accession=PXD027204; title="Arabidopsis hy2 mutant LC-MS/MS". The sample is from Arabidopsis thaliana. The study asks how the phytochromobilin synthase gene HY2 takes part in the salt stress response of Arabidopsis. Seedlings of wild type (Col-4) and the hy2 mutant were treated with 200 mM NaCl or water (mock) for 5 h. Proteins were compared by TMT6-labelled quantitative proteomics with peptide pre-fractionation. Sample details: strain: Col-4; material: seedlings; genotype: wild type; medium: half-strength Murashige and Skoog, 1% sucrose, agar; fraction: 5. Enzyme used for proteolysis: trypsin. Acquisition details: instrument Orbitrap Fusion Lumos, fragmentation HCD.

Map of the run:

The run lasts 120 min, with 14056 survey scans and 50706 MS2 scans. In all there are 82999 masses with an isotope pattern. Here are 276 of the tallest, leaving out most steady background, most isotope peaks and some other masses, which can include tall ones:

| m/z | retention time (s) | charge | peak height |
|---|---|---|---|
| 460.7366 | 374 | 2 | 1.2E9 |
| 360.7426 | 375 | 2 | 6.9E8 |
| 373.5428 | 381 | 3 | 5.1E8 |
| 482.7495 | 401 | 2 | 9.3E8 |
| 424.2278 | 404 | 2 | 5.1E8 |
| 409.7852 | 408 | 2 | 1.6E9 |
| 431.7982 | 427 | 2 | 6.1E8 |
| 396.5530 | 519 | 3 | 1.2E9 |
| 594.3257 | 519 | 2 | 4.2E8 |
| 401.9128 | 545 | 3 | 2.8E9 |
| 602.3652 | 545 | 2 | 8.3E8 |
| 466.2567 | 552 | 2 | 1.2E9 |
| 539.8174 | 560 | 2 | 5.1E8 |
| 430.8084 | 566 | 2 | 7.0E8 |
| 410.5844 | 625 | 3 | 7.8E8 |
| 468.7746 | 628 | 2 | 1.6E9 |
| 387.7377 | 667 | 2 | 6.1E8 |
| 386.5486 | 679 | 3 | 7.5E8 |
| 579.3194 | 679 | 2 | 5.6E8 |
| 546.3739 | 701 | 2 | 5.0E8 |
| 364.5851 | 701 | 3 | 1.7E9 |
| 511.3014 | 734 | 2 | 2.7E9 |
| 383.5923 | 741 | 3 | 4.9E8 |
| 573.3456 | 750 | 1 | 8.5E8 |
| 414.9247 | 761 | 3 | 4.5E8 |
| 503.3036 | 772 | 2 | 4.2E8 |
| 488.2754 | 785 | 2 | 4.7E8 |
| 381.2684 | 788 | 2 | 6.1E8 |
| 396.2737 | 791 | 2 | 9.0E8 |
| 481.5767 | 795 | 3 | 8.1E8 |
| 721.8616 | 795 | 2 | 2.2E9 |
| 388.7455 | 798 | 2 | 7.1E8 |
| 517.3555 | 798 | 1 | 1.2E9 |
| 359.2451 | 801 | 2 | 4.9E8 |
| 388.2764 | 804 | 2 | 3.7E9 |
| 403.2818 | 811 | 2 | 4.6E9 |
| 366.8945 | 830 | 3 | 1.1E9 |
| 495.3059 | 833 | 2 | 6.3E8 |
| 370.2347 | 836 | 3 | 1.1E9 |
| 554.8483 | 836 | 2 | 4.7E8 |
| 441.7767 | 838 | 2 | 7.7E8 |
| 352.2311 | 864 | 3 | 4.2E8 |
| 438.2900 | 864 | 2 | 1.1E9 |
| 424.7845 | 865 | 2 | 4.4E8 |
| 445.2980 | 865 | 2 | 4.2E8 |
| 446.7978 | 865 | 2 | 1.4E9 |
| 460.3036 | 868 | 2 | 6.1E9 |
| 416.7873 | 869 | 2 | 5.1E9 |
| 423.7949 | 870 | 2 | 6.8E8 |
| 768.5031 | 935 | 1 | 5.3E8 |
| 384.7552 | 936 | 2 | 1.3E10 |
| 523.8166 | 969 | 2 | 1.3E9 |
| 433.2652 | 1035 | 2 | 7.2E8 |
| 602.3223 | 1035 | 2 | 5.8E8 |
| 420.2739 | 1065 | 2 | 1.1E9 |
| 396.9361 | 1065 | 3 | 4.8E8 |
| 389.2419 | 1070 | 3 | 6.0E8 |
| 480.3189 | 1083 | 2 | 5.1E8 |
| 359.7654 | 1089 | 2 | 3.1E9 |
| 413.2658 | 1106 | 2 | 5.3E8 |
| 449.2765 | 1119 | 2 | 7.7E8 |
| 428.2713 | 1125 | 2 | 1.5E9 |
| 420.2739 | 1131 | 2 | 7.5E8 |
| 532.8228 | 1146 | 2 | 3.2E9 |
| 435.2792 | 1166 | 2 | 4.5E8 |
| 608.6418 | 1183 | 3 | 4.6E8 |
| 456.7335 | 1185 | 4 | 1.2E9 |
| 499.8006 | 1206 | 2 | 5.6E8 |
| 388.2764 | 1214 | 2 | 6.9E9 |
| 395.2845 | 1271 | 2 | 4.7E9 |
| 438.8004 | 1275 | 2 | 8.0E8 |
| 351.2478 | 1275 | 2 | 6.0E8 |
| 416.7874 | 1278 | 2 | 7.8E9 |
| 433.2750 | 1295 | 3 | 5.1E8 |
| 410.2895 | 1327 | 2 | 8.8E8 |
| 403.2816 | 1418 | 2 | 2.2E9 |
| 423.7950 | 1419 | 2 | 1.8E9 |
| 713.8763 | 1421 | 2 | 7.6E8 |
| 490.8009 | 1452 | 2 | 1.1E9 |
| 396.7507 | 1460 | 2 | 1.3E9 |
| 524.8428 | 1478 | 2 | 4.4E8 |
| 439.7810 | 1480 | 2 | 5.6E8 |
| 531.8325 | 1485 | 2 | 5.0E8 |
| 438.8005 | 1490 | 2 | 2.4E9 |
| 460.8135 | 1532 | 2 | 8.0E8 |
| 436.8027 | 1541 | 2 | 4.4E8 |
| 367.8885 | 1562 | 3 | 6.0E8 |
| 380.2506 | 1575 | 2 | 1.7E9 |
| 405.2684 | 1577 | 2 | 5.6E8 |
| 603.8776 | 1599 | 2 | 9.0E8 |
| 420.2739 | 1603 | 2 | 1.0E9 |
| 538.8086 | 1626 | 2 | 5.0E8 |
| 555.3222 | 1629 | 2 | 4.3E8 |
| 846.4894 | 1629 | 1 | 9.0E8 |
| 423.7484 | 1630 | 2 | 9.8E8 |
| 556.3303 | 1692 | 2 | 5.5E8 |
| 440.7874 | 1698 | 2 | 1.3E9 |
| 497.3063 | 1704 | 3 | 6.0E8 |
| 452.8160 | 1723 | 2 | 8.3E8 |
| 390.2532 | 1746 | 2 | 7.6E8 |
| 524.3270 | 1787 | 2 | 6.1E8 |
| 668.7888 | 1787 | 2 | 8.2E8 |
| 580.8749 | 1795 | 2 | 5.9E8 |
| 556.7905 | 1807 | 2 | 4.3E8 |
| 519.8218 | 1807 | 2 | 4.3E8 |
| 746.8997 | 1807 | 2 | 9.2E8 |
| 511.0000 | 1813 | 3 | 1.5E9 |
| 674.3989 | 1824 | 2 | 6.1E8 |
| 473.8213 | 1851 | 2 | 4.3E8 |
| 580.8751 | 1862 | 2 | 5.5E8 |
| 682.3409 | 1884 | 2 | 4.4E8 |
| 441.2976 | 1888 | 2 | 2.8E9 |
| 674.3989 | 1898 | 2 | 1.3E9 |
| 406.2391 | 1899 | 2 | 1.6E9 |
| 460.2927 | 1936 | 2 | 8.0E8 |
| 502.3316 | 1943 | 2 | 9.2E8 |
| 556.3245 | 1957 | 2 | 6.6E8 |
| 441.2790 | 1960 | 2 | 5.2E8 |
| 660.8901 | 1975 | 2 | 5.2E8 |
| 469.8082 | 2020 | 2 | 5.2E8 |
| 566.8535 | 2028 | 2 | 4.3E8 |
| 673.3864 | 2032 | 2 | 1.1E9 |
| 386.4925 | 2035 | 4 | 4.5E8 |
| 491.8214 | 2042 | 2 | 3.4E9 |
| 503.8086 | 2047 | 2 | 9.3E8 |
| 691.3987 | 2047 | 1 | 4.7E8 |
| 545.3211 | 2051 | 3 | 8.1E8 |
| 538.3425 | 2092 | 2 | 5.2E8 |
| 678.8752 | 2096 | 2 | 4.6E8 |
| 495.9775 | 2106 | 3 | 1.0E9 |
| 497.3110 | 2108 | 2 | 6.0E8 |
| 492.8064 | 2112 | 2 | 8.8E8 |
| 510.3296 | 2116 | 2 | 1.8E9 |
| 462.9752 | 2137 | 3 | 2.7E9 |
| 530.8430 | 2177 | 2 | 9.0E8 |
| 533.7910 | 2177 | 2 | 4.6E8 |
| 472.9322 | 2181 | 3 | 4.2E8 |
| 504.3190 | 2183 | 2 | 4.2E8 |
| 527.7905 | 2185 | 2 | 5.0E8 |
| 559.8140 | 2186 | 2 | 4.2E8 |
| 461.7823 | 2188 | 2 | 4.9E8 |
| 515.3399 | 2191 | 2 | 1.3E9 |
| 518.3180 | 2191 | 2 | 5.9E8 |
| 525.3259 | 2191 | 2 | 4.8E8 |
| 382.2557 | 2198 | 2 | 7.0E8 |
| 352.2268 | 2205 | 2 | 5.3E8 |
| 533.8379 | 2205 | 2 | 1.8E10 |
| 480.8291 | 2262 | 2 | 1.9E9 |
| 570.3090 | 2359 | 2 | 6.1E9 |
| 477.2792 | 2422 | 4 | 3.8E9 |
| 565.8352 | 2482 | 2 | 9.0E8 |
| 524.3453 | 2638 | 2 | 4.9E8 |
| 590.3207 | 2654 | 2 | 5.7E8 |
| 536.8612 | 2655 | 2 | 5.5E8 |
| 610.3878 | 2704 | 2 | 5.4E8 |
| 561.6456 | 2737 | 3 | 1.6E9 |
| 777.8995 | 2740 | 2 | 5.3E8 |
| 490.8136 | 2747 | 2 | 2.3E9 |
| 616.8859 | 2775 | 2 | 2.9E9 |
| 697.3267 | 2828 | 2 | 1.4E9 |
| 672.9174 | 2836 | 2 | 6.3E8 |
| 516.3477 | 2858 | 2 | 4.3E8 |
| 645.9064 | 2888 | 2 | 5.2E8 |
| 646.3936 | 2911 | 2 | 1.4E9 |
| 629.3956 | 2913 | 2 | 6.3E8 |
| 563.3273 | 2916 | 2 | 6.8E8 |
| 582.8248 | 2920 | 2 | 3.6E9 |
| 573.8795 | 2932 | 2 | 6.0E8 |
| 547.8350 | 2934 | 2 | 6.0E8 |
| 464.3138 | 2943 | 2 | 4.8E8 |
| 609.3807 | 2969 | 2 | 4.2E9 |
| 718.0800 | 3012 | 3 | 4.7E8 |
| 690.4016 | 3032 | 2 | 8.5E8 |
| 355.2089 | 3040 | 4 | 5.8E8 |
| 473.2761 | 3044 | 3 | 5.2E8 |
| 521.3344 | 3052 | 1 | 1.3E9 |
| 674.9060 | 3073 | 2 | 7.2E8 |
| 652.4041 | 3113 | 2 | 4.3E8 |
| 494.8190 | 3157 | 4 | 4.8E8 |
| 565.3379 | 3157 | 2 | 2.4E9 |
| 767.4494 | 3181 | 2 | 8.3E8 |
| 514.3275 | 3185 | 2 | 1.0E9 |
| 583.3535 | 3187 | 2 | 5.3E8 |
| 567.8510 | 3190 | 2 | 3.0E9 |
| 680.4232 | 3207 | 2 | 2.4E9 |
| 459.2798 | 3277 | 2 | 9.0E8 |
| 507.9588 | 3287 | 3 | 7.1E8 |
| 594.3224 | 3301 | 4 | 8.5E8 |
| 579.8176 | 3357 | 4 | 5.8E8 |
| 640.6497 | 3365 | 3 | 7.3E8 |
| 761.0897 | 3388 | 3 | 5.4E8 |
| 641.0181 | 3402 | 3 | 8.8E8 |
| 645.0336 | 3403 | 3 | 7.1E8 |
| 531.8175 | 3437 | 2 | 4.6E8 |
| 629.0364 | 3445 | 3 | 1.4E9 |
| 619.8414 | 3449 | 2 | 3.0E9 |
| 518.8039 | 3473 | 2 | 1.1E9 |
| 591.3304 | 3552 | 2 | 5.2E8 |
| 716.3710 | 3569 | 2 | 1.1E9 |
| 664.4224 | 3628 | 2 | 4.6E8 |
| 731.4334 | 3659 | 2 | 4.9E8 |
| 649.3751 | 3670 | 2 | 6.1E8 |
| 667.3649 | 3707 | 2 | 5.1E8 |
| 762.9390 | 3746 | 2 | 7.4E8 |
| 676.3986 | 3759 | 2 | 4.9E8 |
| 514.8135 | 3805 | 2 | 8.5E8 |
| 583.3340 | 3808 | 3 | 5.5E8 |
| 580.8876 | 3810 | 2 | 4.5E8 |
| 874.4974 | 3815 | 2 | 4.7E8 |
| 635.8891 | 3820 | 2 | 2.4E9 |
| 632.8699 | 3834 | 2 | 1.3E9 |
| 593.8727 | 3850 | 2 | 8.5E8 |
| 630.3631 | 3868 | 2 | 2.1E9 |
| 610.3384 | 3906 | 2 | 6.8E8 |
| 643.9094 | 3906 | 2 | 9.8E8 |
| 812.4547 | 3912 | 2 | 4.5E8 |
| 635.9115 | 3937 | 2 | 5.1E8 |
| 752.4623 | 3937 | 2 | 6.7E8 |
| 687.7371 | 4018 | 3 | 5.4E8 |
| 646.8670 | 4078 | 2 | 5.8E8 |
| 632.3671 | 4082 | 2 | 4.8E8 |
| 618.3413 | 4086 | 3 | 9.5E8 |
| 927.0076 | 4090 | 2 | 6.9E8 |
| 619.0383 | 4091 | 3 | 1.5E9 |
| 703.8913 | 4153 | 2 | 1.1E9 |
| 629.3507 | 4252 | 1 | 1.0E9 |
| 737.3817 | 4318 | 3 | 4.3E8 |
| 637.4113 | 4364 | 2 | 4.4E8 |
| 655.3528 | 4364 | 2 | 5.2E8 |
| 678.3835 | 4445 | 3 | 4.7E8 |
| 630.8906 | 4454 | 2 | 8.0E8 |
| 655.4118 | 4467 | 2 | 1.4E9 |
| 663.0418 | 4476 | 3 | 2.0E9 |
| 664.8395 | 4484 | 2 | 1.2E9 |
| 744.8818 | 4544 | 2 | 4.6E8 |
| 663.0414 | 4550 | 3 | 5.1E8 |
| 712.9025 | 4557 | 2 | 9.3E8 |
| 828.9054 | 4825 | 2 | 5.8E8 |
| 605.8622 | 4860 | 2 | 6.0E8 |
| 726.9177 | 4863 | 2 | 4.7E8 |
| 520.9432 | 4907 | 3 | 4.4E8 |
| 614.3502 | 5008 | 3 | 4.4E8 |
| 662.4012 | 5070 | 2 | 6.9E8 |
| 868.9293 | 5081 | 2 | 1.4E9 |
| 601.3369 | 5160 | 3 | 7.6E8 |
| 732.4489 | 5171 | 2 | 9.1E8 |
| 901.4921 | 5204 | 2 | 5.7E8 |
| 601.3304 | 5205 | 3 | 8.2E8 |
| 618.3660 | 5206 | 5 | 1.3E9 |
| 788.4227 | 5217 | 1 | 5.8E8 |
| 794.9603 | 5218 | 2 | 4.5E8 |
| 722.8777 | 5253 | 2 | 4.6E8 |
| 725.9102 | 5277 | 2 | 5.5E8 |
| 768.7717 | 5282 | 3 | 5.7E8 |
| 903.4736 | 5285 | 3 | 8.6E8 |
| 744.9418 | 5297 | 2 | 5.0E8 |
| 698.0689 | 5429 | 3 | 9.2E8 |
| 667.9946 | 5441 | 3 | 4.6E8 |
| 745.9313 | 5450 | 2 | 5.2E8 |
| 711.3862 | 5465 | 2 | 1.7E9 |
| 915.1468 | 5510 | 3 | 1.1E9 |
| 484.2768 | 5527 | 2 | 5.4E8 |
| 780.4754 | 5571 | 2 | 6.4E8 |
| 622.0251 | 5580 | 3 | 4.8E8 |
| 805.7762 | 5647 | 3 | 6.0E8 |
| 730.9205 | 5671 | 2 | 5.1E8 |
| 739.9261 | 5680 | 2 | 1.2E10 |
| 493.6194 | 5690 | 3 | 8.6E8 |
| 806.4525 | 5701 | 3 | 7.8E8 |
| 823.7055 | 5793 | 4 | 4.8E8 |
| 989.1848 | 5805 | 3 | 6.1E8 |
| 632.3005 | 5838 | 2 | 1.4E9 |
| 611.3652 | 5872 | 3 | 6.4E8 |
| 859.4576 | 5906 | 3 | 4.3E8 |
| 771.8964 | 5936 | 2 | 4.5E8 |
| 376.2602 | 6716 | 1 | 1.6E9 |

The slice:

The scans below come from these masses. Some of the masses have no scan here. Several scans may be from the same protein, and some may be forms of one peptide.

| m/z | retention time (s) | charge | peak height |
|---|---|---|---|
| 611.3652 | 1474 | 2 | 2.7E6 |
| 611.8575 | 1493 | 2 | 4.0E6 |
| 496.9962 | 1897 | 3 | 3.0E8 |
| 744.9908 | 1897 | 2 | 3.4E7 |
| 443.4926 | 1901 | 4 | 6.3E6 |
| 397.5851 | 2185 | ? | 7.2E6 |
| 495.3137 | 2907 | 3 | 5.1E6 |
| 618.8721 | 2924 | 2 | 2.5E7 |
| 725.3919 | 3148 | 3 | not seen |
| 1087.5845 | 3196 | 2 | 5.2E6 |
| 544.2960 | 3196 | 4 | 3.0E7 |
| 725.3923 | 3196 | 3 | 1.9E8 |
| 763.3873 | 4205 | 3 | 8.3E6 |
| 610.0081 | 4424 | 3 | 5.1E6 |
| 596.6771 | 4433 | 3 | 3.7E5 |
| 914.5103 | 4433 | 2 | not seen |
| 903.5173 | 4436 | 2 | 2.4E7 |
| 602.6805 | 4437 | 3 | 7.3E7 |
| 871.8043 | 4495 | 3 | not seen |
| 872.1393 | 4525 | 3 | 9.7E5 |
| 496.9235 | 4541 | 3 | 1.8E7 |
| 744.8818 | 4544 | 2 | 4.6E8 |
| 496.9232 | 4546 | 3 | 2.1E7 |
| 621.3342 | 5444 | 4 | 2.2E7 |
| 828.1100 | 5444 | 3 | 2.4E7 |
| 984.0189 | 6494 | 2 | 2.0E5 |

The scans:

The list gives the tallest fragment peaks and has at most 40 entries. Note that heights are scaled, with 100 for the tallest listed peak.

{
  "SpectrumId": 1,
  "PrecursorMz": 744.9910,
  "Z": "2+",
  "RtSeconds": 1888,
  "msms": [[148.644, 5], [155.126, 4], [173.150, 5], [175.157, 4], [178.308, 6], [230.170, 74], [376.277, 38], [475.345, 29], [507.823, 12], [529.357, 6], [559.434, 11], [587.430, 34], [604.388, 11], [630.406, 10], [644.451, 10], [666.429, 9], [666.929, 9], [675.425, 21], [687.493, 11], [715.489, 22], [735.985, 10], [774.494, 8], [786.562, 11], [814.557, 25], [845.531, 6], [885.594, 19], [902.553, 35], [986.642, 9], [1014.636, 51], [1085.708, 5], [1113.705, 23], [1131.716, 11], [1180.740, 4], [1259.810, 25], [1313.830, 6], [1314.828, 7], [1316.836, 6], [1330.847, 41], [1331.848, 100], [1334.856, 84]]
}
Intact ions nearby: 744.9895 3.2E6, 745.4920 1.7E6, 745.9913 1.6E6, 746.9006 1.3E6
Explained peaks:
- 376.277: y(1)
- 475.345: y(2)
- 604.388: y(3)
- 675.425: y(4)
- 774.494: y(5)
- 845.531: y(6)
- 902.553: y(7)
- 587.430: b(1)
- 644.451: b(2)
- 715.489: b(3)
- 814.557: b(4)
- 885.594: b(5)
- 1014.636: b(6)
- 507.823: b(6)++
- 1113.705: b(7)
- 559.434: a(1)
- 687.493: a(3)
- 786.562: a(4)
- 986.642: a(6)
- 1085.708: a(7)
- 735.985: p-H2O++
- 230.170: intact tag
Candidates:
- [+229.1629]-K[+229.1629]GAVAEVK[+229.1629] 99%
Protein: Cysteine proteinase RD21A (RD21A, P43297) (or a close relative)

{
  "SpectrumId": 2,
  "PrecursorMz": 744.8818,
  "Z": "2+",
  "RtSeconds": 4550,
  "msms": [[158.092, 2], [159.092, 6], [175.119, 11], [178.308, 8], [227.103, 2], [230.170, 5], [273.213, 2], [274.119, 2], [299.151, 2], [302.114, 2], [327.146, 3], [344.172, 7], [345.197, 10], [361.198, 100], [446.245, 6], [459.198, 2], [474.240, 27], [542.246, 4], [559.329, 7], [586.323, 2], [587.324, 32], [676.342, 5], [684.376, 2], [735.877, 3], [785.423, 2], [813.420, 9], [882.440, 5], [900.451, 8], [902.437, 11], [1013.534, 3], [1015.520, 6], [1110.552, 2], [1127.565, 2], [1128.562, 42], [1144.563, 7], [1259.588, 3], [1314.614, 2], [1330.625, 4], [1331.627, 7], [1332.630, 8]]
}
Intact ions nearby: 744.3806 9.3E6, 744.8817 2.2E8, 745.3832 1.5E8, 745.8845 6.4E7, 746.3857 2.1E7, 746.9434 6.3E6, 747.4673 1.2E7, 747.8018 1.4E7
Explained peaks:
- 175.119: y(1)
- 361.198: y(2)
- 676.342: y(5)
- 902.437: y(7)
- 1015.520: y(8)
- 1144.563: y(9)
- 345.197: b(1)
- 474.240: b(2)
- 587.324: b(3)
- 684.376: b(4)
- 813.420: b(5)
- 900.451: b(6)
- 1013.534: b(7)
- 1128.562: b(8)
- 158.092: y(1)-NH3
- 344.172: y(2)-NH3
- 459.198: y(3)-NH3
- 882.440: b(6)-H2O
- 1110.552: b(8)-H2O
- 446.245: a(2)
- 559.329: a(3)
- 785.423: a(5)
- 735.877: p-H2O++
- 227.103: internal PE
- 274.119: internal DW-CO
- 302.114: internal DW
- 542.246: internal PESID
- 159.092: immonium W
- 230.170: intact tag
Candidates:
- [+229.1629]-DELPESIDWR 99%
Protein: Cysteine proteinase RD21A (RD21A, P43297)

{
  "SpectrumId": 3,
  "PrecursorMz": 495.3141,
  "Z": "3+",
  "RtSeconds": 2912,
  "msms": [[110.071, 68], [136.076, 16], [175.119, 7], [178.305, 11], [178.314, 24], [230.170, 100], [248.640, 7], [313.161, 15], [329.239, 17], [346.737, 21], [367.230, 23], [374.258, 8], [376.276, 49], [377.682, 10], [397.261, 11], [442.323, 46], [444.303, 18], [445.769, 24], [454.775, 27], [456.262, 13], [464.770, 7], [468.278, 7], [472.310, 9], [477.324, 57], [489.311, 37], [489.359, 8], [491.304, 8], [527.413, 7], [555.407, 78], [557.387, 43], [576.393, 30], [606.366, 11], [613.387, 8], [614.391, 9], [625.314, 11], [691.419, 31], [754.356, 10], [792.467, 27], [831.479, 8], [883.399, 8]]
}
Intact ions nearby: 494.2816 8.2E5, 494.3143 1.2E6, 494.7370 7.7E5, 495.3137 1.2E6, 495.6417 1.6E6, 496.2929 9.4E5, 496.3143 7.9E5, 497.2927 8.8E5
Explained peaks:
- 376.276: y(1)
- 477.324: y(2)
- 576.393: y(3)
- 691.419: y(4)
- 792.467: y(5)
- 329.239: b(1)
- 442.323: b(2)
- 555.407: b(3)
- 346.737: b(4)++
- 397.261: b(5)++
- 454.775: b(6)++
- 456.262: y(6)-H2O++
- 445.769: b(6)-H2O++
- 527.413: a(3)
- 489.311: p-H2O+++
- 110.071: immonium H
- 230.170: intact tag
Candidates:
- [+229.1629]-VLIHTDVTK[+229.1629] 99%
Protein: Guanosine nucleotide diphosphate dissociation inhibitor 1 (GDI1, Q96254)

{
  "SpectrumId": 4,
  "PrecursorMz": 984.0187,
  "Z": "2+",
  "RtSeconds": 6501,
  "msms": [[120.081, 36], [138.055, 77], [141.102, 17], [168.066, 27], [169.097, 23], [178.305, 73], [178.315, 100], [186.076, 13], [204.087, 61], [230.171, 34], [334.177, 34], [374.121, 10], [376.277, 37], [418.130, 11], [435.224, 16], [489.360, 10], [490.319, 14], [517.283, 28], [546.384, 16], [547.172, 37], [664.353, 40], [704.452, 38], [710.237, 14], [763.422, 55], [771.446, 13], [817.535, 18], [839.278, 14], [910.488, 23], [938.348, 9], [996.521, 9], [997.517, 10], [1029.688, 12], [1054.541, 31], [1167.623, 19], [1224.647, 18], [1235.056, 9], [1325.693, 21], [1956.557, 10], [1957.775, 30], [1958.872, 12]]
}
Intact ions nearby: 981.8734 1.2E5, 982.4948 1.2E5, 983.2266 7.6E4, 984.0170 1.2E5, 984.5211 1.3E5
Explained peaks:
- 376.277: y(1)
- 489.360: y(2)
- 546.384: y(3)
- 704.452: y(5)
- 817.535: y(6)
- 1029.688: y(8)
- 418.130: b(3)
- 547.172: b(4)
- 710.237: b(5)
- 839.278: b(6)
- 938.348: b(7)
- 230.171: intact tag
Candidates:
- [+42.0106]-MDEEYEVIVLGTGLK[+229.1629] 99%
Protein: Guanosine nucleotide diphosphate dissociation inhibitor 1 (GDI1, Q96254) (or a close relative)

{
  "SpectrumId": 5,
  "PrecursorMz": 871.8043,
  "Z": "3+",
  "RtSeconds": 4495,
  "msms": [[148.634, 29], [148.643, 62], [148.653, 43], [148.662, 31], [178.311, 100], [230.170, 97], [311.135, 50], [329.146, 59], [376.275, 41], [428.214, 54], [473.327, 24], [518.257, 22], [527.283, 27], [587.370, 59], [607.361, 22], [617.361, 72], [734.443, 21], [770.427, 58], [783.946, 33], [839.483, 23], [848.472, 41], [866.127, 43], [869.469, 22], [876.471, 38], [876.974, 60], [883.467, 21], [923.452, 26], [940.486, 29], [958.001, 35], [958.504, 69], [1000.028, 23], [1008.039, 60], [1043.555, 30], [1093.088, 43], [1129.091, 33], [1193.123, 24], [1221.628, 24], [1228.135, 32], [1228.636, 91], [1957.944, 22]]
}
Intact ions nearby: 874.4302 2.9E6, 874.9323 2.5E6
Explained peaks:
- 376.275: y(1)
- 587.370: y(3)
- 734.443: y(4)
- 848.472: y(5)
- 518.257: b(2)
- 923.452: b(5)
- 883.467: b(10)++
- 940.486: b(11)++
- 866.127: p-NH3+++
- 230.170: intact tag
Candidates:
- [+229.1629]-QC[+57.0215]YELLNK[+229.1629]EENFPNK[+229.1629] 90%
Protein: Uncharacterized methyltransferase At1g78140, chloroplastic (At1g78140, Q8LBV4)

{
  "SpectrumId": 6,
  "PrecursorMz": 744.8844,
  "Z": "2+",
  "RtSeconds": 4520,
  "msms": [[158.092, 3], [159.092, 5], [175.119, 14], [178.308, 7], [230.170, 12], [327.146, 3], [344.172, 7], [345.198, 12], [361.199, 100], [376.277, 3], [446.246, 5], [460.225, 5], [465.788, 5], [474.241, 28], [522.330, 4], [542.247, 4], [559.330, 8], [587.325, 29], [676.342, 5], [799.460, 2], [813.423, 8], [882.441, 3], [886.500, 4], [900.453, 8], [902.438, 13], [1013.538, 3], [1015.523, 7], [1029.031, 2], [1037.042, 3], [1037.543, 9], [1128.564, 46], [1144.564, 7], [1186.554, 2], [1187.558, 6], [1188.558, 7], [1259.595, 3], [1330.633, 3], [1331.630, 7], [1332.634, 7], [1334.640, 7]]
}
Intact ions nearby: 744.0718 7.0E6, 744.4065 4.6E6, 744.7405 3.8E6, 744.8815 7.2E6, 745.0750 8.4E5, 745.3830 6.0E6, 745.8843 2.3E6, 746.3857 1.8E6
The same precursor as scan 2. Shared peaks include that scan's b(7), b(8), y(1), y(2), y(5), y(7), y(8) and y(9).
Explained peaks:
- 175.119: y(1)
- 361.199: y(2)
- 676.342: y(5)
- 902.438: y(7)
- 1015.523: y(8)
- 1144.564: y(9)
- 345.198: b(1)
- 474.241: b(2)
- 587.325: b(3)
- 813.423: b(5)
- 900.453: b(6)
- 1013.538: b(7)
- 1128.564: b(8)
- 158.092: y(1)-NH3
- 344.172: y(2)-NH3
- 882.441: b(6)-H2O
- 446.246: a(2)
- 559.330: a(3)
- 542.247: internal PESID
- 159.092: immonium W
- 230.170: intact tag
Candidates:
- [+229.1629]-DELPESIDWR 99%
Protein: Cysteine proteinase RD21A (RD21A, P43297)

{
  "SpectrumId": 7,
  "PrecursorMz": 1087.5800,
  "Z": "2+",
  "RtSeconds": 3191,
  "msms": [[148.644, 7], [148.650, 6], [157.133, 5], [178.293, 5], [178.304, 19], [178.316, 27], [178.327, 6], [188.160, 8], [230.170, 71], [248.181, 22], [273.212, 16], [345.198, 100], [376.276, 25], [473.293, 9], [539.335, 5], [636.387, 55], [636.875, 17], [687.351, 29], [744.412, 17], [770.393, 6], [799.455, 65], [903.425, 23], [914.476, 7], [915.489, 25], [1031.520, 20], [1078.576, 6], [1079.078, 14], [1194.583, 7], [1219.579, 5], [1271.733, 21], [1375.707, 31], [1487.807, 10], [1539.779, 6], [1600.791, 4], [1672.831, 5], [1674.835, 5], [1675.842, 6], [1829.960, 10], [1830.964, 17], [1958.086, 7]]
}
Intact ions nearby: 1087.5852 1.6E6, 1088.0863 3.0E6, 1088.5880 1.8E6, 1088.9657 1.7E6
Explained peaks:
- 376.276: y(1)
- 539.335: y(2)
- 636.387: y(3)
- 799.455: y(4)
- 914.476: y(5)
- 1271.733: y(6)
- 1487.807: y(8)
- 744.412: y(8)++
- 1829.960: y(12)
- 915.489: y(12)++
- 345.198: b(1)
- 687.351: b(5)
- 903.425: b(7)
- 1375.707: b(9)
- 770.393: b(6)-H2O
- 1078.576: p-H2O++
- 1079.078: p-NH3++
- 473.293: internal DK[+229.1629]
- 230.170: intact tag
- 1830.964: y(12) isotope
Candidates:
- [+229.1629]-N[+0.9840]GGIDTDK[+229.1629]DYPYK[+229.1629] 99%
Protein: Cysteine proteinase RD21A (RD21A, P43297)

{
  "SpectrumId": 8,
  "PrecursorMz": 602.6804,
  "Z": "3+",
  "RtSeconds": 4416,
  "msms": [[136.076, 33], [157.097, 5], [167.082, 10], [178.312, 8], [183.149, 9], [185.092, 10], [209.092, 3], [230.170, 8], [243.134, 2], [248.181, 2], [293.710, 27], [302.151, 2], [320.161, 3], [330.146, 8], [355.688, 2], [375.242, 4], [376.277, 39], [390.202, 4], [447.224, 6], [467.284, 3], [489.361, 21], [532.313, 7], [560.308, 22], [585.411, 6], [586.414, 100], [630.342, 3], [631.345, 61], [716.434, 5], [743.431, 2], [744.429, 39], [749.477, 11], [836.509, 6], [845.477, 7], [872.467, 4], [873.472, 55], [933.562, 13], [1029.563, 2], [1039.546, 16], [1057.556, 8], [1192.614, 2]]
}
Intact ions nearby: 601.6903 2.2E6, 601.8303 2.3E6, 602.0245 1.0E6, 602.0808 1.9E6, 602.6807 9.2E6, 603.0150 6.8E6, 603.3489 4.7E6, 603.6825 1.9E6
Explained peaks:
- 376.277: y(1)
- 489.361: y(2)
- 586.414: y(3)
- 293.710: y(3)++
- 749.477: y(4)
- 375.242: y(4)++
- 836.509: y(5)
- 933.562: y(6)
- 467.284: y(6)++
- 390.202: b(1)
- 447.224: b(2)
- 560.308: b(3)
- 631.345: b(4)
- 744.429: b(5)
- 873.472: b(6)
- 1057.556: b(8)
- 1039.546: b(8)-H2O
- 532.313: a(3)
- 716.434: a(5)
- 845.477: a(6)
- 1029.563: a(8)
- 157.097: internal PS-CO
- 167.082: internal PS-H2O
- 185.092: internal PS
- 243.134: internal IE
- 136.076: immonium Y
- 230.170: intact tag
Candidates:
- [+229.1629]-C[+57.0215]GIAIEPSYPIK[+229.1629] 99%
Protein: Cysteine proteinase RD21A (RD21A, P43297)

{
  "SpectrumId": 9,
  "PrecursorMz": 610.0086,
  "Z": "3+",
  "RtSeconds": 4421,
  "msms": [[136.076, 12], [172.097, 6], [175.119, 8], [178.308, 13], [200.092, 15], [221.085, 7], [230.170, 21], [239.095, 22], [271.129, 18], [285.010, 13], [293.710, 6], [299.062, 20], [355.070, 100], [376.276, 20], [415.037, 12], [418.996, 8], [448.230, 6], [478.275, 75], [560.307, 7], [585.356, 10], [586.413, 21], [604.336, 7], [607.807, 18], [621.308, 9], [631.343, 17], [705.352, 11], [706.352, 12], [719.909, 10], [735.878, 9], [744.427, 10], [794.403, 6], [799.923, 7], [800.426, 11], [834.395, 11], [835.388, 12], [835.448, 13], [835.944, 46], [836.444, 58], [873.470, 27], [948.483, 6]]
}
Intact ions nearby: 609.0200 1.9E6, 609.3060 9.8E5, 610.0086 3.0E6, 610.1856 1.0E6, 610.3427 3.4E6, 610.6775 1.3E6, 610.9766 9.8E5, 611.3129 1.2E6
Explained peaks: no assignments
Candidates: unidentified

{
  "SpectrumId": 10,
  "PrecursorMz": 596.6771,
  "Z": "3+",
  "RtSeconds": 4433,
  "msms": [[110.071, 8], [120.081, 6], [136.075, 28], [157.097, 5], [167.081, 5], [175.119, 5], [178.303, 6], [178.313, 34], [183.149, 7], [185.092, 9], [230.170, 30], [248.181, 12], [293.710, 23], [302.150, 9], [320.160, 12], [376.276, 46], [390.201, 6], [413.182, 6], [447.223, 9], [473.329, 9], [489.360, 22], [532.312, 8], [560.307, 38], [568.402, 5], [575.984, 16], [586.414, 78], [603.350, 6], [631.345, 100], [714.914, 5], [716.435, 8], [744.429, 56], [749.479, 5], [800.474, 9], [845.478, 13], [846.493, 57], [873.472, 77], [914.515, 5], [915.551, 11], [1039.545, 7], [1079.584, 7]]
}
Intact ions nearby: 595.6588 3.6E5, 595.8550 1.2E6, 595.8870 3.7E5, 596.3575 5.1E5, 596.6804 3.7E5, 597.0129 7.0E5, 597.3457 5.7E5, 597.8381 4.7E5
Compared with scan 8, the neutral mass is about 18.01 Da lighter. Shared peaks include scan 8's b(4), b(5), b(6), y(1), y(2), y(3), y(3)++ and y(4). Shifted by that mass: scan 8's b(8) to 1039.545, y(6) to 915.551.
Explained peaks:
- 376.276: y(1)
- 489.360: y(2)
- 586.414: y(3)
- 293.710: y(3)++
- 749.479: y(4)
- 915.551: y(6)
- 390.201: b(1)
- 447.223: b(2)
- 560.307: b(3)
- 631.345: b(4)
- 744.429: b(5)
- 873.472: b(6)
- 1039.545: b(8)
- 568.402: y(3)-H2O
- 532.312: a(3)
- 603.350: a(4)
- 716.435: a(5)
- 845.478: a(6)
- 167.081: internal PS[-18.0106]
- 136.075: immonium Y
- 230.170: intact tag
Candidates:
- [+229.1629]-C[+57.0215]GIAIEPS[-18.0106]YPIK[+229.1629] 90%
Protein: Cysteine proteinase RD21A (RD21A, P43297)

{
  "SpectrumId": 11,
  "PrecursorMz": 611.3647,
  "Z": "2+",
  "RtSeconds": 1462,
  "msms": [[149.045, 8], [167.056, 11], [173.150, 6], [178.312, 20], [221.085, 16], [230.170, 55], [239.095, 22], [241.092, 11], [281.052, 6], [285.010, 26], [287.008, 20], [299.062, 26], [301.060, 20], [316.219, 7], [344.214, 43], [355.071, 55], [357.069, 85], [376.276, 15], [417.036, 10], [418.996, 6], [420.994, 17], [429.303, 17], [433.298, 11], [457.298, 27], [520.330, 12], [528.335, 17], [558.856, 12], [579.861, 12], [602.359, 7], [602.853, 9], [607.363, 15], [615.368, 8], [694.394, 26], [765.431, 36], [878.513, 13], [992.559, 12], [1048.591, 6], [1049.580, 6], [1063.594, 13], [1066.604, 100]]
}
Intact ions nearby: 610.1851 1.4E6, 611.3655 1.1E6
Explained peaks:
- 376.276: y(1)
- 433.298: y(2)
- 520.330: y(3)
- 607.363: y(4)
- 694.394: y(5)
- 765.431: y(6)
- 878.513: y(7)
- 344.214: b(1)
- 457.298: b(2)
- 528.335: b(3)
- 615.368: b(4)
- 316.219: a(1)
- 429.303: a(2)
- 602.359: p-H2O++
- 602.853: p-NH3++
- 230.170: intact tag
Candidates:
- [+229.1629]-NIASSSGK[+229.1629] 99%
Protein: Cysteine proteinase RD21A (RD21A, P43297)

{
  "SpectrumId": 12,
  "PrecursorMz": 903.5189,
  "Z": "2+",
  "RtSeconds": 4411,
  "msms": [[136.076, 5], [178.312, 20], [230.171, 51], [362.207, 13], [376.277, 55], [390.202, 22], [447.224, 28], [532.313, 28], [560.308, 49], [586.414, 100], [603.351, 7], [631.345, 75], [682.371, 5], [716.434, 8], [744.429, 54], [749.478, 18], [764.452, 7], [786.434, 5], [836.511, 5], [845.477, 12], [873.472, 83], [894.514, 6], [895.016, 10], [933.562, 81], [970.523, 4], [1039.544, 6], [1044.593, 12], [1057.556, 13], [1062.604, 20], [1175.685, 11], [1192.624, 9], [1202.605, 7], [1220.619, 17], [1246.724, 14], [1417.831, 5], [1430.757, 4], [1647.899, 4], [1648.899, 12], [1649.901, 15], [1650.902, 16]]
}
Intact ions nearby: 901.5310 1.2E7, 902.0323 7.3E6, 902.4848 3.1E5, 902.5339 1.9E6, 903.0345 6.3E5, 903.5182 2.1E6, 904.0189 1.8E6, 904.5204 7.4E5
The same neutral mass as scan 8, in a different charge state and at about the same time. The peaks in common include scan 8's b(5), b(6), b(8), y(1), y(3), y(4), y(5) and y(6).
Explained peaks:
- 376.277: y(1)
- 586.414: y(3)
- 749.478: y(4)
- 836.511: y(5)
- 933.562: y(6)
- 1062.604: y(7)
- 1175.685: y(8)
- 1246.724: y(9)
- 390.202: b(1)
- 447.224: b(2)
- 560.308: b(3)
- 631.345: b(4)
- 744.429: b(5)
- 873.472: b(6)
- 970.523: b(7)
- 1057.556: b(8)
- 1220.619: b(9)
- 1430.757: b(11)
- 1044.593: y(7)-H2O
- 1039.544: b(8)-H2O
- 1202.605: b(9)-H2O
- 362.207: a(1)
- 532.313: a(3)
- 603.351: a(4)
- 716.434: a(5)
- 845.477: a(6)
- 1192.624: a(9)
- 894.514: p-H2O++
- 136.076: immonium Y
- 230.171: intact tag
- 895.016: p-H2O++ isotope
Candidates:
- [+229.1629]-C[+57.0215]GIAIEPSYPIK[+229.1629] 99%
Protein: Cysteine proteinase RD21A (RD21A, P43297)

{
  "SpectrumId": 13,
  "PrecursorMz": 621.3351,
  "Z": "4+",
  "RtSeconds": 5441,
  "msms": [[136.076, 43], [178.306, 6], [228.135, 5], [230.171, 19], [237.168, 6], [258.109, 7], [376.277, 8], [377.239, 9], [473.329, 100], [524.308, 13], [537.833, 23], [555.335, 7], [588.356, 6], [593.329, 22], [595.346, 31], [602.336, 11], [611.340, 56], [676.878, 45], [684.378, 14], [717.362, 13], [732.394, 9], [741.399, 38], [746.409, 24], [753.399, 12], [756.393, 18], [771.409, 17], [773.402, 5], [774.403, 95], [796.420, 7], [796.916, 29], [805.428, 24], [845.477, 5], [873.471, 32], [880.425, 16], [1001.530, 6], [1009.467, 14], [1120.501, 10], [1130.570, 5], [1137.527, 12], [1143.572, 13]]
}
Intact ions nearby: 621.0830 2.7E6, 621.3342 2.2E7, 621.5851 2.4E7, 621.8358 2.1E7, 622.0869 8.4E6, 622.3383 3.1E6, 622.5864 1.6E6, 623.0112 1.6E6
Explained peaks:
- 376.277: y(1)
- 473.329: y(2)
- 237.168: y(2)++
- 588.356: y(3)
- 537.833: y(5)++
- 595.346: y(6)++
- 676.878: y(7)++
- 741.399: y(8)++
- 805.428: y(9)++
- 377.239: b(1)
- 524.308: b(2)
- 611.340: b(3)
- 774.403: b(4)
- 873.471: b(5)
- 1001.530: b(6)
- 1130.570: b(7)
- 732.394: y(8)-H2O++
- 796.420: y(9)-H2O++
- 796.916: y(9)-NH3++
- 593.329: b(3)-H2O
- 756.393: b(4)-H2O
- 746.409: a(4)
- 845.477: a(5)
- 228.135: internal VQ
- 258.109: internal QE
- 602.336: internal DEK[+229.1629]
- 717.362: internal DEK[+229.1629]D
- 136.076: immonium Y
- 230.171: intact tag
Candidates:
- [+229.1629]-FFSYVQEYDEK[+229.1629]DPK[+229.1629] 99%
Protein: Guanosine nucleotide diphosphate dissociation inhibitor 1 (GDI1, Q96254)

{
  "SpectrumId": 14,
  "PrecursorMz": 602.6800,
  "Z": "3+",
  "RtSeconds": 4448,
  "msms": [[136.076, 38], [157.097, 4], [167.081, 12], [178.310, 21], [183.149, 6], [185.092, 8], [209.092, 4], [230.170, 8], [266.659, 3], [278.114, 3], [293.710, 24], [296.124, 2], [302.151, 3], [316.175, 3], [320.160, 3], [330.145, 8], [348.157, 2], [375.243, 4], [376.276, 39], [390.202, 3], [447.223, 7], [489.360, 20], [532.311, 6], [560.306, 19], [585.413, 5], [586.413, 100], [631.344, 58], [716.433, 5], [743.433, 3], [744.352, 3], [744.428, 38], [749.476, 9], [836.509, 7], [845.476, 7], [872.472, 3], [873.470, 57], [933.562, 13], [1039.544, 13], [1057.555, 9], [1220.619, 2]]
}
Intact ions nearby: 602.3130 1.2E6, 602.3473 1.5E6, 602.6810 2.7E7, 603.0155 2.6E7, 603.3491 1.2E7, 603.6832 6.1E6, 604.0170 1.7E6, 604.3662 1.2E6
Same precursor as scan 8. The peaks in common include scan 8's y(1), y(2), y(3), y(3)++, y(4), y(4)++, y(5) and y(6).
Explained peaks:
- 376.276: y(1)
- 489.360: y(2)
- 586.413: y(3)
- 293.710: y(3)++
- 749.476: y(4)
- 375.243: y(4)++
- 836.509: y(5)
- 933.562: y(6)
- 390.202: b(1)
- 447.223: b(2)
- 560.306: b(3)
- 631.344: b(4)
- 744.428: b(5)
- 873.470: b(6)
- 1057.555: b(8)
- 1220.619: b(9)
- 1039.544: b(8)-H2O
- 532.311: a(3)
- 716.433: a(5)
- 845.476: a(6)
- 157.097: internal PS-CO
- 167.081: internal PS-H2O
- 185.092: internal PS
- 330.145: internal PSY-H2O
- 348.157: internal PSY
- 136.076: immonium Y
- 230.170: intact tag
Candidates:
- [+229.1629]-C[+57.0215]GIAIEPSYPIK[+229.1629] 99%
Protein: Cysteine proteinase RD21A (RD21A, P43297)

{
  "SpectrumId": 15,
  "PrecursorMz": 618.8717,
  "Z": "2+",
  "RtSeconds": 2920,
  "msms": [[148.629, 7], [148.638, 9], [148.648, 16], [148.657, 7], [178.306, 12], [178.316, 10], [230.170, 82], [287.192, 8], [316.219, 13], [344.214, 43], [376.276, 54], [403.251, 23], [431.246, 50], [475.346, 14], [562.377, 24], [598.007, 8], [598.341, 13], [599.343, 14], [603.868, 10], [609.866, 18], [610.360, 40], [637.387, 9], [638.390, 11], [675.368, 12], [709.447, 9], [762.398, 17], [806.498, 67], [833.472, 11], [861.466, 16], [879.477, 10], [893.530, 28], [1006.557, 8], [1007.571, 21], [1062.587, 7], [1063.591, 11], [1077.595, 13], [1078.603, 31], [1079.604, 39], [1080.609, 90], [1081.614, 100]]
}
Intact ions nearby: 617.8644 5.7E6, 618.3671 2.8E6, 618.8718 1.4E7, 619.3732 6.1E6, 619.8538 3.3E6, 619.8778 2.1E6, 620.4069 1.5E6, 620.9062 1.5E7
Explained peaks:
- 376.276: y(1)
- 475.346: y(2)
- 562.377: y(3)
- 709.447: y(4)
- 806.498: y(5)
- 893.530: y(6)
- 344.214: b(1)
- 431.246: b(2)
- 675.368: b(4)
- 762.398: b(5)
- 861.466: b(6)
- 316.219: a(1)
- 403.251: a(2)
- 833.472: a(6)
- 609.866: p-H2O++
- 610.360: p-NH3++
- 230.170: intact tag
Candidates:
- [+229.1629]-NSPFSVK[+229.1629] 99%
Protein: Cysteine proteinase RD21A (RD21A, P43297) (or a close relative)

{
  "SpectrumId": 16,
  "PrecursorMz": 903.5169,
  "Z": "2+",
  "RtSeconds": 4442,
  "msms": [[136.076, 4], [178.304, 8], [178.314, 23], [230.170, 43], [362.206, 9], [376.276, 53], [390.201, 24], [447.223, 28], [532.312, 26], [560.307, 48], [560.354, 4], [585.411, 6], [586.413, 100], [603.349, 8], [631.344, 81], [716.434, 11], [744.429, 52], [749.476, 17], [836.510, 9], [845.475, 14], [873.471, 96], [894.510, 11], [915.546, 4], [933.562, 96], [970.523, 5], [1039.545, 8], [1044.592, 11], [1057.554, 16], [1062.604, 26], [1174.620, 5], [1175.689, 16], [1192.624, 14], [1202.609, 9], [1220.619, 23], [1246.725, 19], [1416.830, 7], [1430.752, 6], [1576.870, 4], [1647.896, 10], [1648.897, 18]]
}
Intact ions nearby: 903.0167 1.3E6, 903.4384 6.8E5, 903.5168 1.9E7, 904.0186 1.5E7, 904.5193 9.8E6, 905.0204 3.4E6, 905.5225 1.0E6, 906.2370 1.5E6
Same neutral mass as scan 8, at another charge and at about the same time. The peaks in common include that scan's b(5), b(6), b(8), y(1), y(3), y(4), y(5) and y(6).
Explained peaks:
- 376.276: y(1)
- 586.413: y(3)
- 749.476: y(4)
- 836.510: y(5)
- 933.562: y(6)
- 1062.604: y(7)
- 1175.689: y(8)
- 1246.725: y(9)
- 1416.830: y(11)
- 390.201: b(1)
- 447.223: b(2)
- 560.307: b(3)
- 631.344: b(4)
- 744.429: b(5)
- 873.471: b(6)
- 970.523: b(7)
- 1057.554: b(8)
- 1220.619: b(9)
- 1430.752: b(11)
- 915.546: y(6)-H2O
- 1044.592: y(7)-H2O
- 1039.545: b(8)-H2O
- 1202.609: b(9)-H2O
- 362.206: a(1)
- 532.312: a(3)
- 603.349: a(4)
- 716.434: a(5)
- 845.475: a(6)
- 1192.624: a(9)
- 894.510: p-H2O++
- 136.076: immonium Y
- 230.170: intact tag
Candidates:
- [+229.1629]-C[+57.0215]GIAIEPSYPIK[+229.1629] 99%
Protein: Cysteine proteinase RD21A (RD21A, P43297)

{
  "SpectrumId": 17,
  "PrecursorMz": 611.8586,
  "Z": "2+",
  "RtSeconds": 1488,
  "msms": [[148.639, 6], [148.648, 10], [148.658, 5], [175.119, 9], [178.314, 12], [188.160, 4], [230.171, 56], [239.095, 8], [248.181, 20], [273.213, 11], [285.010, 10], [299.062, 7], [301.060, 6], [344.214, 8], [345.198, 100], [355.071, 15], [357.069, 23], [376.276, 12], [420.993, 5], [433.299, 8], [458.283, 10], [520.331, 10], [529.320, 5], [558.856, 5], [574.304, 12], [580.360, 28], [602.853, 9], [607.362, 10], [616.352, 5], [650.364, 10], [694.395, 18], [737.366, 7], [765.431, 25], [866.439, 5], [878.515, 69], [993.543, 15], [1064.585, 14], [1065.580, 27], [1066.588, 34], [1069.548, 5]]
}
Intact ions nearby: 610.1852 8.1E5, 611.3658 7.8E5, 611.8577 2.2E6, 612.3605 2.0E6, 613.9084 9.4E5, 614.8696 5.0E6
Compared with scan 11, this peptide measures about 0.99 Da heavier. Shared peaks include that scan's y(1), y(2), y(3), y(4), y(5), y(6) and y(7). Shifted by that mass: scan 11's b(1) to 345.198, b(2) to 458.283, b(3) to 529.320, b(4) to 616.352.
Explained peaks:
- 376.276: y(1)
- 433.299: y(2)
- 520.331: y(3)
- 607.362: y(4)
- 694.395: y(5)
- 765.431: y(6)
- 878.515: y(7)
- 345.198: b(1)
- 458.283: b(2)
- 529.320: b(3)
- 616.352: b(4)
- 602.853: p-H2O++
- 230.171: intact tag
Candidates:
- [+229.1629]-N[+0.9840]IASSSGK[+229.1629] 99%
Protein: Cysteine proteinase RD21A (RD21A, P43297)

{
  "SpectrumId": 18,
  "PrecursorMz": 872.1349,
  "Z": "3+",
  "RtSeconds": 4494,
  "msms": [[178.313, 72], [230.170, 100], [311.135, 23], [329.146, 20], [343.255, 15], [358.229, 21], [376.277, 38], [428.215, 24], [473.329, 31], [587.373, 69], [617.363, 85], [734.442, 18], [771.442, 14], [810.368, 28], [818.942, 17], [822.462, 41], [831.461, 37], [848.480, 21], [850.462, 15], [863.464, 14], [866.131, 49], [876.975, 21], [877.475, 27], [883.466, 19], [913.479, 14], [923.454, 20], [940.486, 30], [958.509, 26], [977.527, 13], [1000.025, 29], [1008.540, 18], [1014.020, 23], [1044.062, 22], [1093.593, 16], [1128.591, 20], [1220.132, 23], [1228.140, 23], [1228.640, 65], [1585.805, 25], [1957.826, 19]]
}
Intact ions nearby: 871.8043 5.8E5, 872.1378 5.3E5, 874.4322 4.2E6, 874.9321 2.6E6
Explained peaks:
- 376.277: y(1)
- 587.373: y(3)
- 734.442: y(4)
- 848.480: y(5)
- 977.527: y(6)
- 1128.591: y(14)++
- 358.229: b(1)
- 810.368: b(4)
- 923.454: b(5)
- 818.942: b(9)++
- 883.466: b(10)++
- 940.486: b(11)++
- 1014.020: b(12)++
- 831.461: y(5)-NH3
- 866.131: p-NH3+++
- 230.170: intact tag
Candidates:
- [+229.1629]-QC[+57.0215]YELLNK[+229.1629]EENFPNK[+229.1629] via the M+1 peak 99%
Protein: Uncharacterized methyltransferase At1g78140, chloroplastic (At1g78140, Q8LBV4)

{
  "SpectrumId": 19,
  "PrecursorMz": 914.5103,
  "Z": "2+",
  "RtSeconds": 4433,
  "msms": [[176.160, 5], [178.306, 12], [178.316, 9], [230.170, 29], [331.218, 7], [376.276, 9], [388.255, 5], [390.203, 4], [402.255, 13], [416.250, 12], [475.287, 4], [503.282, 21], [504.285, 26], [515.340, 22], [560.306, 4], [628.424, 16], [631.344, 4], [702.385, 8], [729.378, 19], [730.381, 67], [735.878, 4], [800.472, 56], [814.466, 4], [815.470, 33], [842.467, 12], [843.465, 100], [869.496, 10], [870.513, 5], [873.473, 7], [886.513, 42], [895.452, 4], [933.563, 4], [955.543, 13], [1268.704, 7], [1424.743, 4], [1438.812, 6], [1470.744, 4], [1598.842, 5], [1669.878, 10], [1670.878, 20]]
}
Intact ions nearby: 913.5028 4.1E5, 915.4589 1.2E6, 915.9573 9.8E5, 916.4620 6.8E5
Explained peaks:
- 376.276: y(1)
- 933.563: y(6)
- 1268.704: y(9)
- 1438.812: y(11)
- 390.203: b(1)
- 560.306: b(3)
- 631.344: b(4)
- 895.452: b(6)
- 230.170: intact tag
Candidates:
- [+229.1629]-C[+57.0215]GIAIEPSYPIK[+229.1629] with a sodium ion in place of a proton (+21.982 Da) (unlocalised) 40%
Protein: Cysteine proteinase RD21A (RD21A, P43297), if the peptide is right

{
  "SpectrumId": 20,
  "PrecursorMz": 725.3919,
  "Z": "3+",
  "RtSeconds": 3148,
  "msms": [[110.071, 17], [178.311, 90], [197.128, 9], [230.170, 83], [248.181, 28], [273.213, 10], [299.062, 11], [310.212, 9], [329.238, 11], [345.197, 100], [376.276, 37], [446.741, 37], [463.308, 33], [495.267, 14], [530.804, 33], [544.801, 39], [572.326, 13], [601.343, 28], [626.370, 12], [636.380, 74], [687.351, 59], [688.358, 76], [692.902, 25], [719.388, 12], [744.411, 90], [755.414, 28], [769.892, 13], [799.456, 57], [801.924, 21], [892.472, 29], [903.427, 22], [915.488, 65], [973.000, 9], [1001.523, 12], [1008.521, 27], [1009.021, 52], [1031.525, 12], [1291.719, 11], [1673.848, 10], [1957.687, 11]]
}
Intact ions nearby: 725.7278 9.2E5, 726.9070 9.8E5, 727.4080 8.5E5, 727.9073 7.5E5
The same neutral mass as scan 7, at another charge. Shared peaks include scan 7's b(1), b(5), b(7), y(1), y(4), y(8)++ and y(12)++.
Explained peaks:
- 376.276: y(1)
- 799.456: y(4)
- 744.411: y(8)++
- 801.924: y(9)++
- 915.488: y(12)++
- 345.197: b(1)
- 572.326: b(4)
- 687.351: b(5)
- 903.427: b(7)
- 688.358: b(9)++
- 769.892: b(10)++
- 719.388: p-H2O+++
- 230.170: intact tag
Candidates:
- [+229.1629]-N[+0.9840]GGIDTDK[+229.1629]DYPYK[+229.1629] 99%
Protein: Cysteine proteinase RD21A (RD21A, P43297)

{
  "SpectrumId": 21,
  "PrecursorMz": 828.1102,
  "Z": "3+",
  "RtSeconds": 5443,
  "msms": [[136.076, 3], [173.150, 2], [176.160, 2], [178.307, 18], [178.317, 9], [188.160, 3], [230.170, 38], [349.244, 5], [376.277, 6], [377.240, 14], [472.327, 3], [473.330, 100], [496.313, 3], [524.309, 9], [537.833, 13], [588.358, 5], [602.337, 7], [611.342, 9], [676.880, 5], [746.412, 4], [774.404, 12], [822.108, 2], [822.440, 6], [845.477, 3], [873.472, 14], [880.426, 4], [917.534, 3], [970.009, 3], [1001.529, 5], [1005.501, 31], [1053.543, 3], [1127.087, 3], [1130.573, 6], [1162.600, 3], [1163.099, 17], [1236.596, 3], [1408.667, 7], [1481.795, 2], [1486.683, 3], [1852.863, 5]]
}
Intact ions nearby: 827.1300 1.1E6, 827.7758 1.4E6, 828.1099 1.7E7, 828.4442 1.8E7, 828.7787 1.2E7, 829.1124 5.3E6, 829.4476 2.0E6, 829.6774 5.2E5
Same neutral mass as scan 13, at another charge and at about the same time. Recurring here: that scan's b(5), b(6), b(7), y(1), y(2), y(3), y(5)++ and y(7)++.
Explained peaks:
- 376.277: y(1)
- 473.330: y(2)
- 588.358: y(3)
- 537.833: y(5)++
- 676.880: y(7)++
- 1481.795: y(8)
- 1053.543: y(13)++
- 377.240: b(1)
- 524.309: b(2)
- 611.342: b(3)
- 774.404: b(4)
- 873.472: b(5)
- 1001.529: b(6)
- 1130.573: b(7)
- 1408.667: b(9)
- 1005.501: b(12)++
- 349.244: a(1)
- 496.313: a(2)
- 746.412: a(4)
- 845.477: a(5)
- 822.108: p-H2O+++
- 822.440: p-NH3+++
- 602.337: internal DEK[+229.1629]
- 136.076: immonium Y
- 230.170: intact tag
Candidates:
- [+229.1629]-FFSYVQEYDEK[+229.1629]DPK[+229.1629] 99%
Protein: Guanosine nucleotide diphosphate dissociation inhibitor 1 (GDI1, Q96254)

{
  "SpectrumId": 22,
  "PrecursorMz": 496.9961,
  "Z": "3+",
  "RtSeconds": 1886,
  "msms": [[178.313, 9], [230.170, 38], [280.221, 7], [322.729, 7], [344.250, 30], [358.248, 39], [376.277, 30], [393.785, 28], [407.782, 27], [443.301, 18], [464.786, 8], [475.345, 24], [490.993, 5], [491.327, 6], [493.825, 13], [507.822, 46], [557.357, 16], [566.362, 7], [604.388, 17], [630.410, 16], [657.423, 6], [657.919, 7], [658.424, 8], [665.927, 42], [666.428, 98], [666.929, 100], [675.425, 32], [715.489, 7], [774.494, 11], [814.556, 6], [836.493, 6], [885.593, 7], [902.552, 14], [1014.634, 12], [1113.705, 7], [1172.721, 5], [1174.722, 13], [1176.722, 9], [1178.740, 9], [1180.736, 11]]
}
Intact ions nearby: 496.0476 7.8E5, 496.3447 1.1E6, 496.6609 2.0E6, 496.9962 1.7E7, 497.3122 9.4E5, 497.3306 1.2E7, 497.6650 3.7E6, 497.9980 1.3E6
The same neutral mass as scan 1, in a different charge state and at about the same time. Shared peaks include scan 1's b(6)++, b(7), y(1), y(2), y(3), y(4), y(5) and y(7).
Explained peaks:
- 376.277: y(1)
- 475.345: y(2)
- 604.388: y(3)
- 675.425: y(4)
- 774.494: y(5)
- 902.552: y(7)
- 322.729: b(2)++
- 715.489: b(3)
- 358.248: b(3)++
- 814.556: b(4)
- 407.782: b(4)++
- 885.593: b(5)
- 443.301: b(5)++
- 1014.634: b(6)
- 507.822: b(6)++
- 1113.705: b(7)
- 557.357: b(7)++
- 490.993: p-H2O+++
- 230.170: intact tag
- 491.327: p-H2O+++ isotope
Candidates:
- [+229.1629]-K[+229.1629]GAVAEVK[+229.1629] 99%
Protein: Cysteine proteinase RD21A (RD21A, P43297) (or a close relative)

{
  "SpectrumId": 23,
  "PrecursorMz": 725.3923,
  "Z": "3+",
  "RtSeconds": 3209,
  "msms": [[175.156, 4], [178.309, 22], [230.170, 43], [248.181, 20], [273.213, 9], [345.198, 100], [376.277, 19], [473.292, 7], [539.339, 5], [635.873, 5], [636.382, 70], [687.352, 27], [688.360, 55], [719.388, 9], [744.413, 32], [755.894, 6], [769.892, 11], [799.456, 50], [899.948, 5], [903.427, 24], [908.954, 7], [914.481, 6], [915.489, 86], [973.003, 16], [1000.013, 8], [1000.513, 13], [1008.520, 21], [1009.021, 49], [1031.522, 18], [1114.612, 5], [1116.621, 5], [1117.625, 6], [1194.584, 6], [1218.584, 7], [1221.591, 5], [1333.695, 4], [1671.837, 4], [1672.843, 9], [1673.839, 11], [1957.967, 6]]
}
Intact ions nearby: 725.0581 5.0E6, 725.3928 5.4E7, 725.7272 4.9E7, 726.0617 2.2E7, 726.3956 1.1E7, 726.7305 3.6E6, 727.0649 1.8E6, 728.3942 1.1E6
Same precursor as scan 20. Shared peaks include scan 20's b(5), b(7), b(9)++, b(10)++, y(1), y(4), y(8)++ and y(12)++.
Explained peaks:
- 376.277: y(1)
- 539.339: y(2)
- 799.456: y(4)
- 914.481: y(5)
- 744.413: y(8)++
- 915.489: y(12)++
- 345.198: b(1)
- 687.352: b(5)
- 903.427: b(7)
- 688.360: b(9)++
- 769.892: b(10)++
- 899.948: b(12)++
- 719.388: p-H2O+++
- 473.292: internal DK[+229.1629]
- 230.170: intact tag
Candidates:
- [+229.1629]-N[+0.9840]GGIDTDK[+229.1629]DYPYK[+229.1629] 99%
Protein: Cysteine proteinase RD21A (RD21A, P43297)

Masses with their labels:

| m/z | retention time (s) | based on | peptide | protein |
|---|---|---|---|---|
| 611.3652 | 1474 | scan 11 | [+229.1629]-NIASSSGK[+229.1629] | RD21A |
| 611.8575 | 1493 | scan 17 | [+229.1629]-N[+0.9840]IASSSGK[+229.1629] | RD21A |
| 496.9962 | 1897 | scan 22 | [+229.1629]-K[+229.1629]GAVAEVK[+229.1629] | RD21A (or a close relative) |
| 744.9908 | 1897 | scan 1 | [+229.1629]-K[+229.1629]GAVAEVK[+229.1629] | RD21A (or a close relative) |
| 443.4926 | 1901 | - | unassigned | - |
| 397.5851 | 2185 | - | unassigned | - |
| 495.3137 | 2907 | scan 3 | [+229.1629]-VLIHTDVTK[+229.1629] | GDI1 |
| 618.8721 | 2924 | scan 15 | [+229.1629]-NSPFSVK[+229.1629] | RD21A (or a close relative) |
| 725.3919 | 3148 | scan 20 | [+229.1629]-N[+0.9840]GGIDTDK[+229.1629]DYPYK[+229.1629] | RD21A |
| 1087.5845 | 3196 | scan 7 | [+229.1629]-N[+0.9840]GGIDTDK[+229.1629]DYPYK[+229.1629] | RD21A |
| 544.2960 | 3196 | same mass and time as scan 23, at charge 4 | [+229.1629]-N[+0.9840]GGIDTDK[+229.1629]DYPYK[+229.1629] | RD21A |
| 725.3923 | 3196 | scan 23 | [+229.1629]-N[+0.9840]GGIDTDK[+229.1629]DYPYK[+229.1629] | RD21A |
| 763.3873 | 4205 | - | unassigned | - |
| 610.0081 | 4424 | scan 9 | unassigned | - |
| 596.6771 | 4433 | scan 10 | [+229.1629]-C[+57.0215]GIAIEPS[-18.0106]YPIK[+229.1629] | RD21A |
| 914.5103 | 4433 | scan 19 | [+229.1629]-C[+57.0215]GIAIEPSYPIK[+229.1629] and a sodium ion in place of a proton (+21.982 Da), position not fixed by the fragments (only a guess) | RD21A, if the peptide is right |
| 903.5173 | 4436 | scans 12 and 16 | [+229.1629]-C[+57.0215]GIAIEPSYPIK[+229.1629] | RD21A |
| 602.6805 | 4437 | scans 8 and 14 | [+229.1629]-C[+57.0215]GIAIEPSYPIK[+229.1629] | RD21A |
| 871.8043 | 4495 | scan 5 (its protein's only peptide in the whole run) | [+229.1629]-QC[+57.0215]YELLNK[+229.1629]EENFPNK[+229.1629] | At1g78140 (rests on one peptide) |
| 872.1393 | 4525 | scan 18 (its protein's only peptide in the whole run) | [+229.1629]-QC[+57.0215]YELLNK[+229.1629]EENFPNK[+229.1629] via the M+1 peak | At1g78140 (rests on one peptide) |
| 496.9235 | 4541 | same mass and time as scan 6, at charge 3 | [+229.1629]-DELPESIDWR | RD21A |
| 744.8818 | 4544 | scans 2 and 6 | [+229.1629]-DELPESIDWR | RD21A |
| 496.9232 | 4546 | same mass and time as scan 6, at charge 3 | [+229.1629]-DELPESIDWR | RD21A |
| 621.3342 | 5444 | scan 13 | [+229.1629]-FFSYVQEYDEK[+229.1629]DPK[+229.1629] | GDI1 |
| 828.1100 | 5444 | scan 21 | [+229.1629]-FFSYVQEYDEK[+229.1629]DPK[+229.1629] | GDI1 |
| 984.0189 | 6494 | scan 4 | [+42.0106]-MDEEYEVIVLGTGLK[+229.1629] | GDI1 (or a close relative) |

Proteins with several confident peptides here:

- Scans 1, 2, 6, 7, 8, 10, 11, 12, 14, 15, 16, 17, 20, 22 and 23: 6 peptides of Cysteine proteinase RD21A (RD21A, P43297). These scans cover residues 135-144, 146-153, 215-227, 334-353 and 437-443 of its 462 residues. 2 of the peptides could also come from a close relative. Scan 19 may belong here too.
- Scans 3, 4, 13 and 21: 3 peptides of Guanosine nucleotide diphosphate dissociation inhibitor 1 (GDI1, Q96254). These scans cover residues 1-15, 89-97 and 142-155 of its 445 residues. 1 of the peptides could also come from a close relative.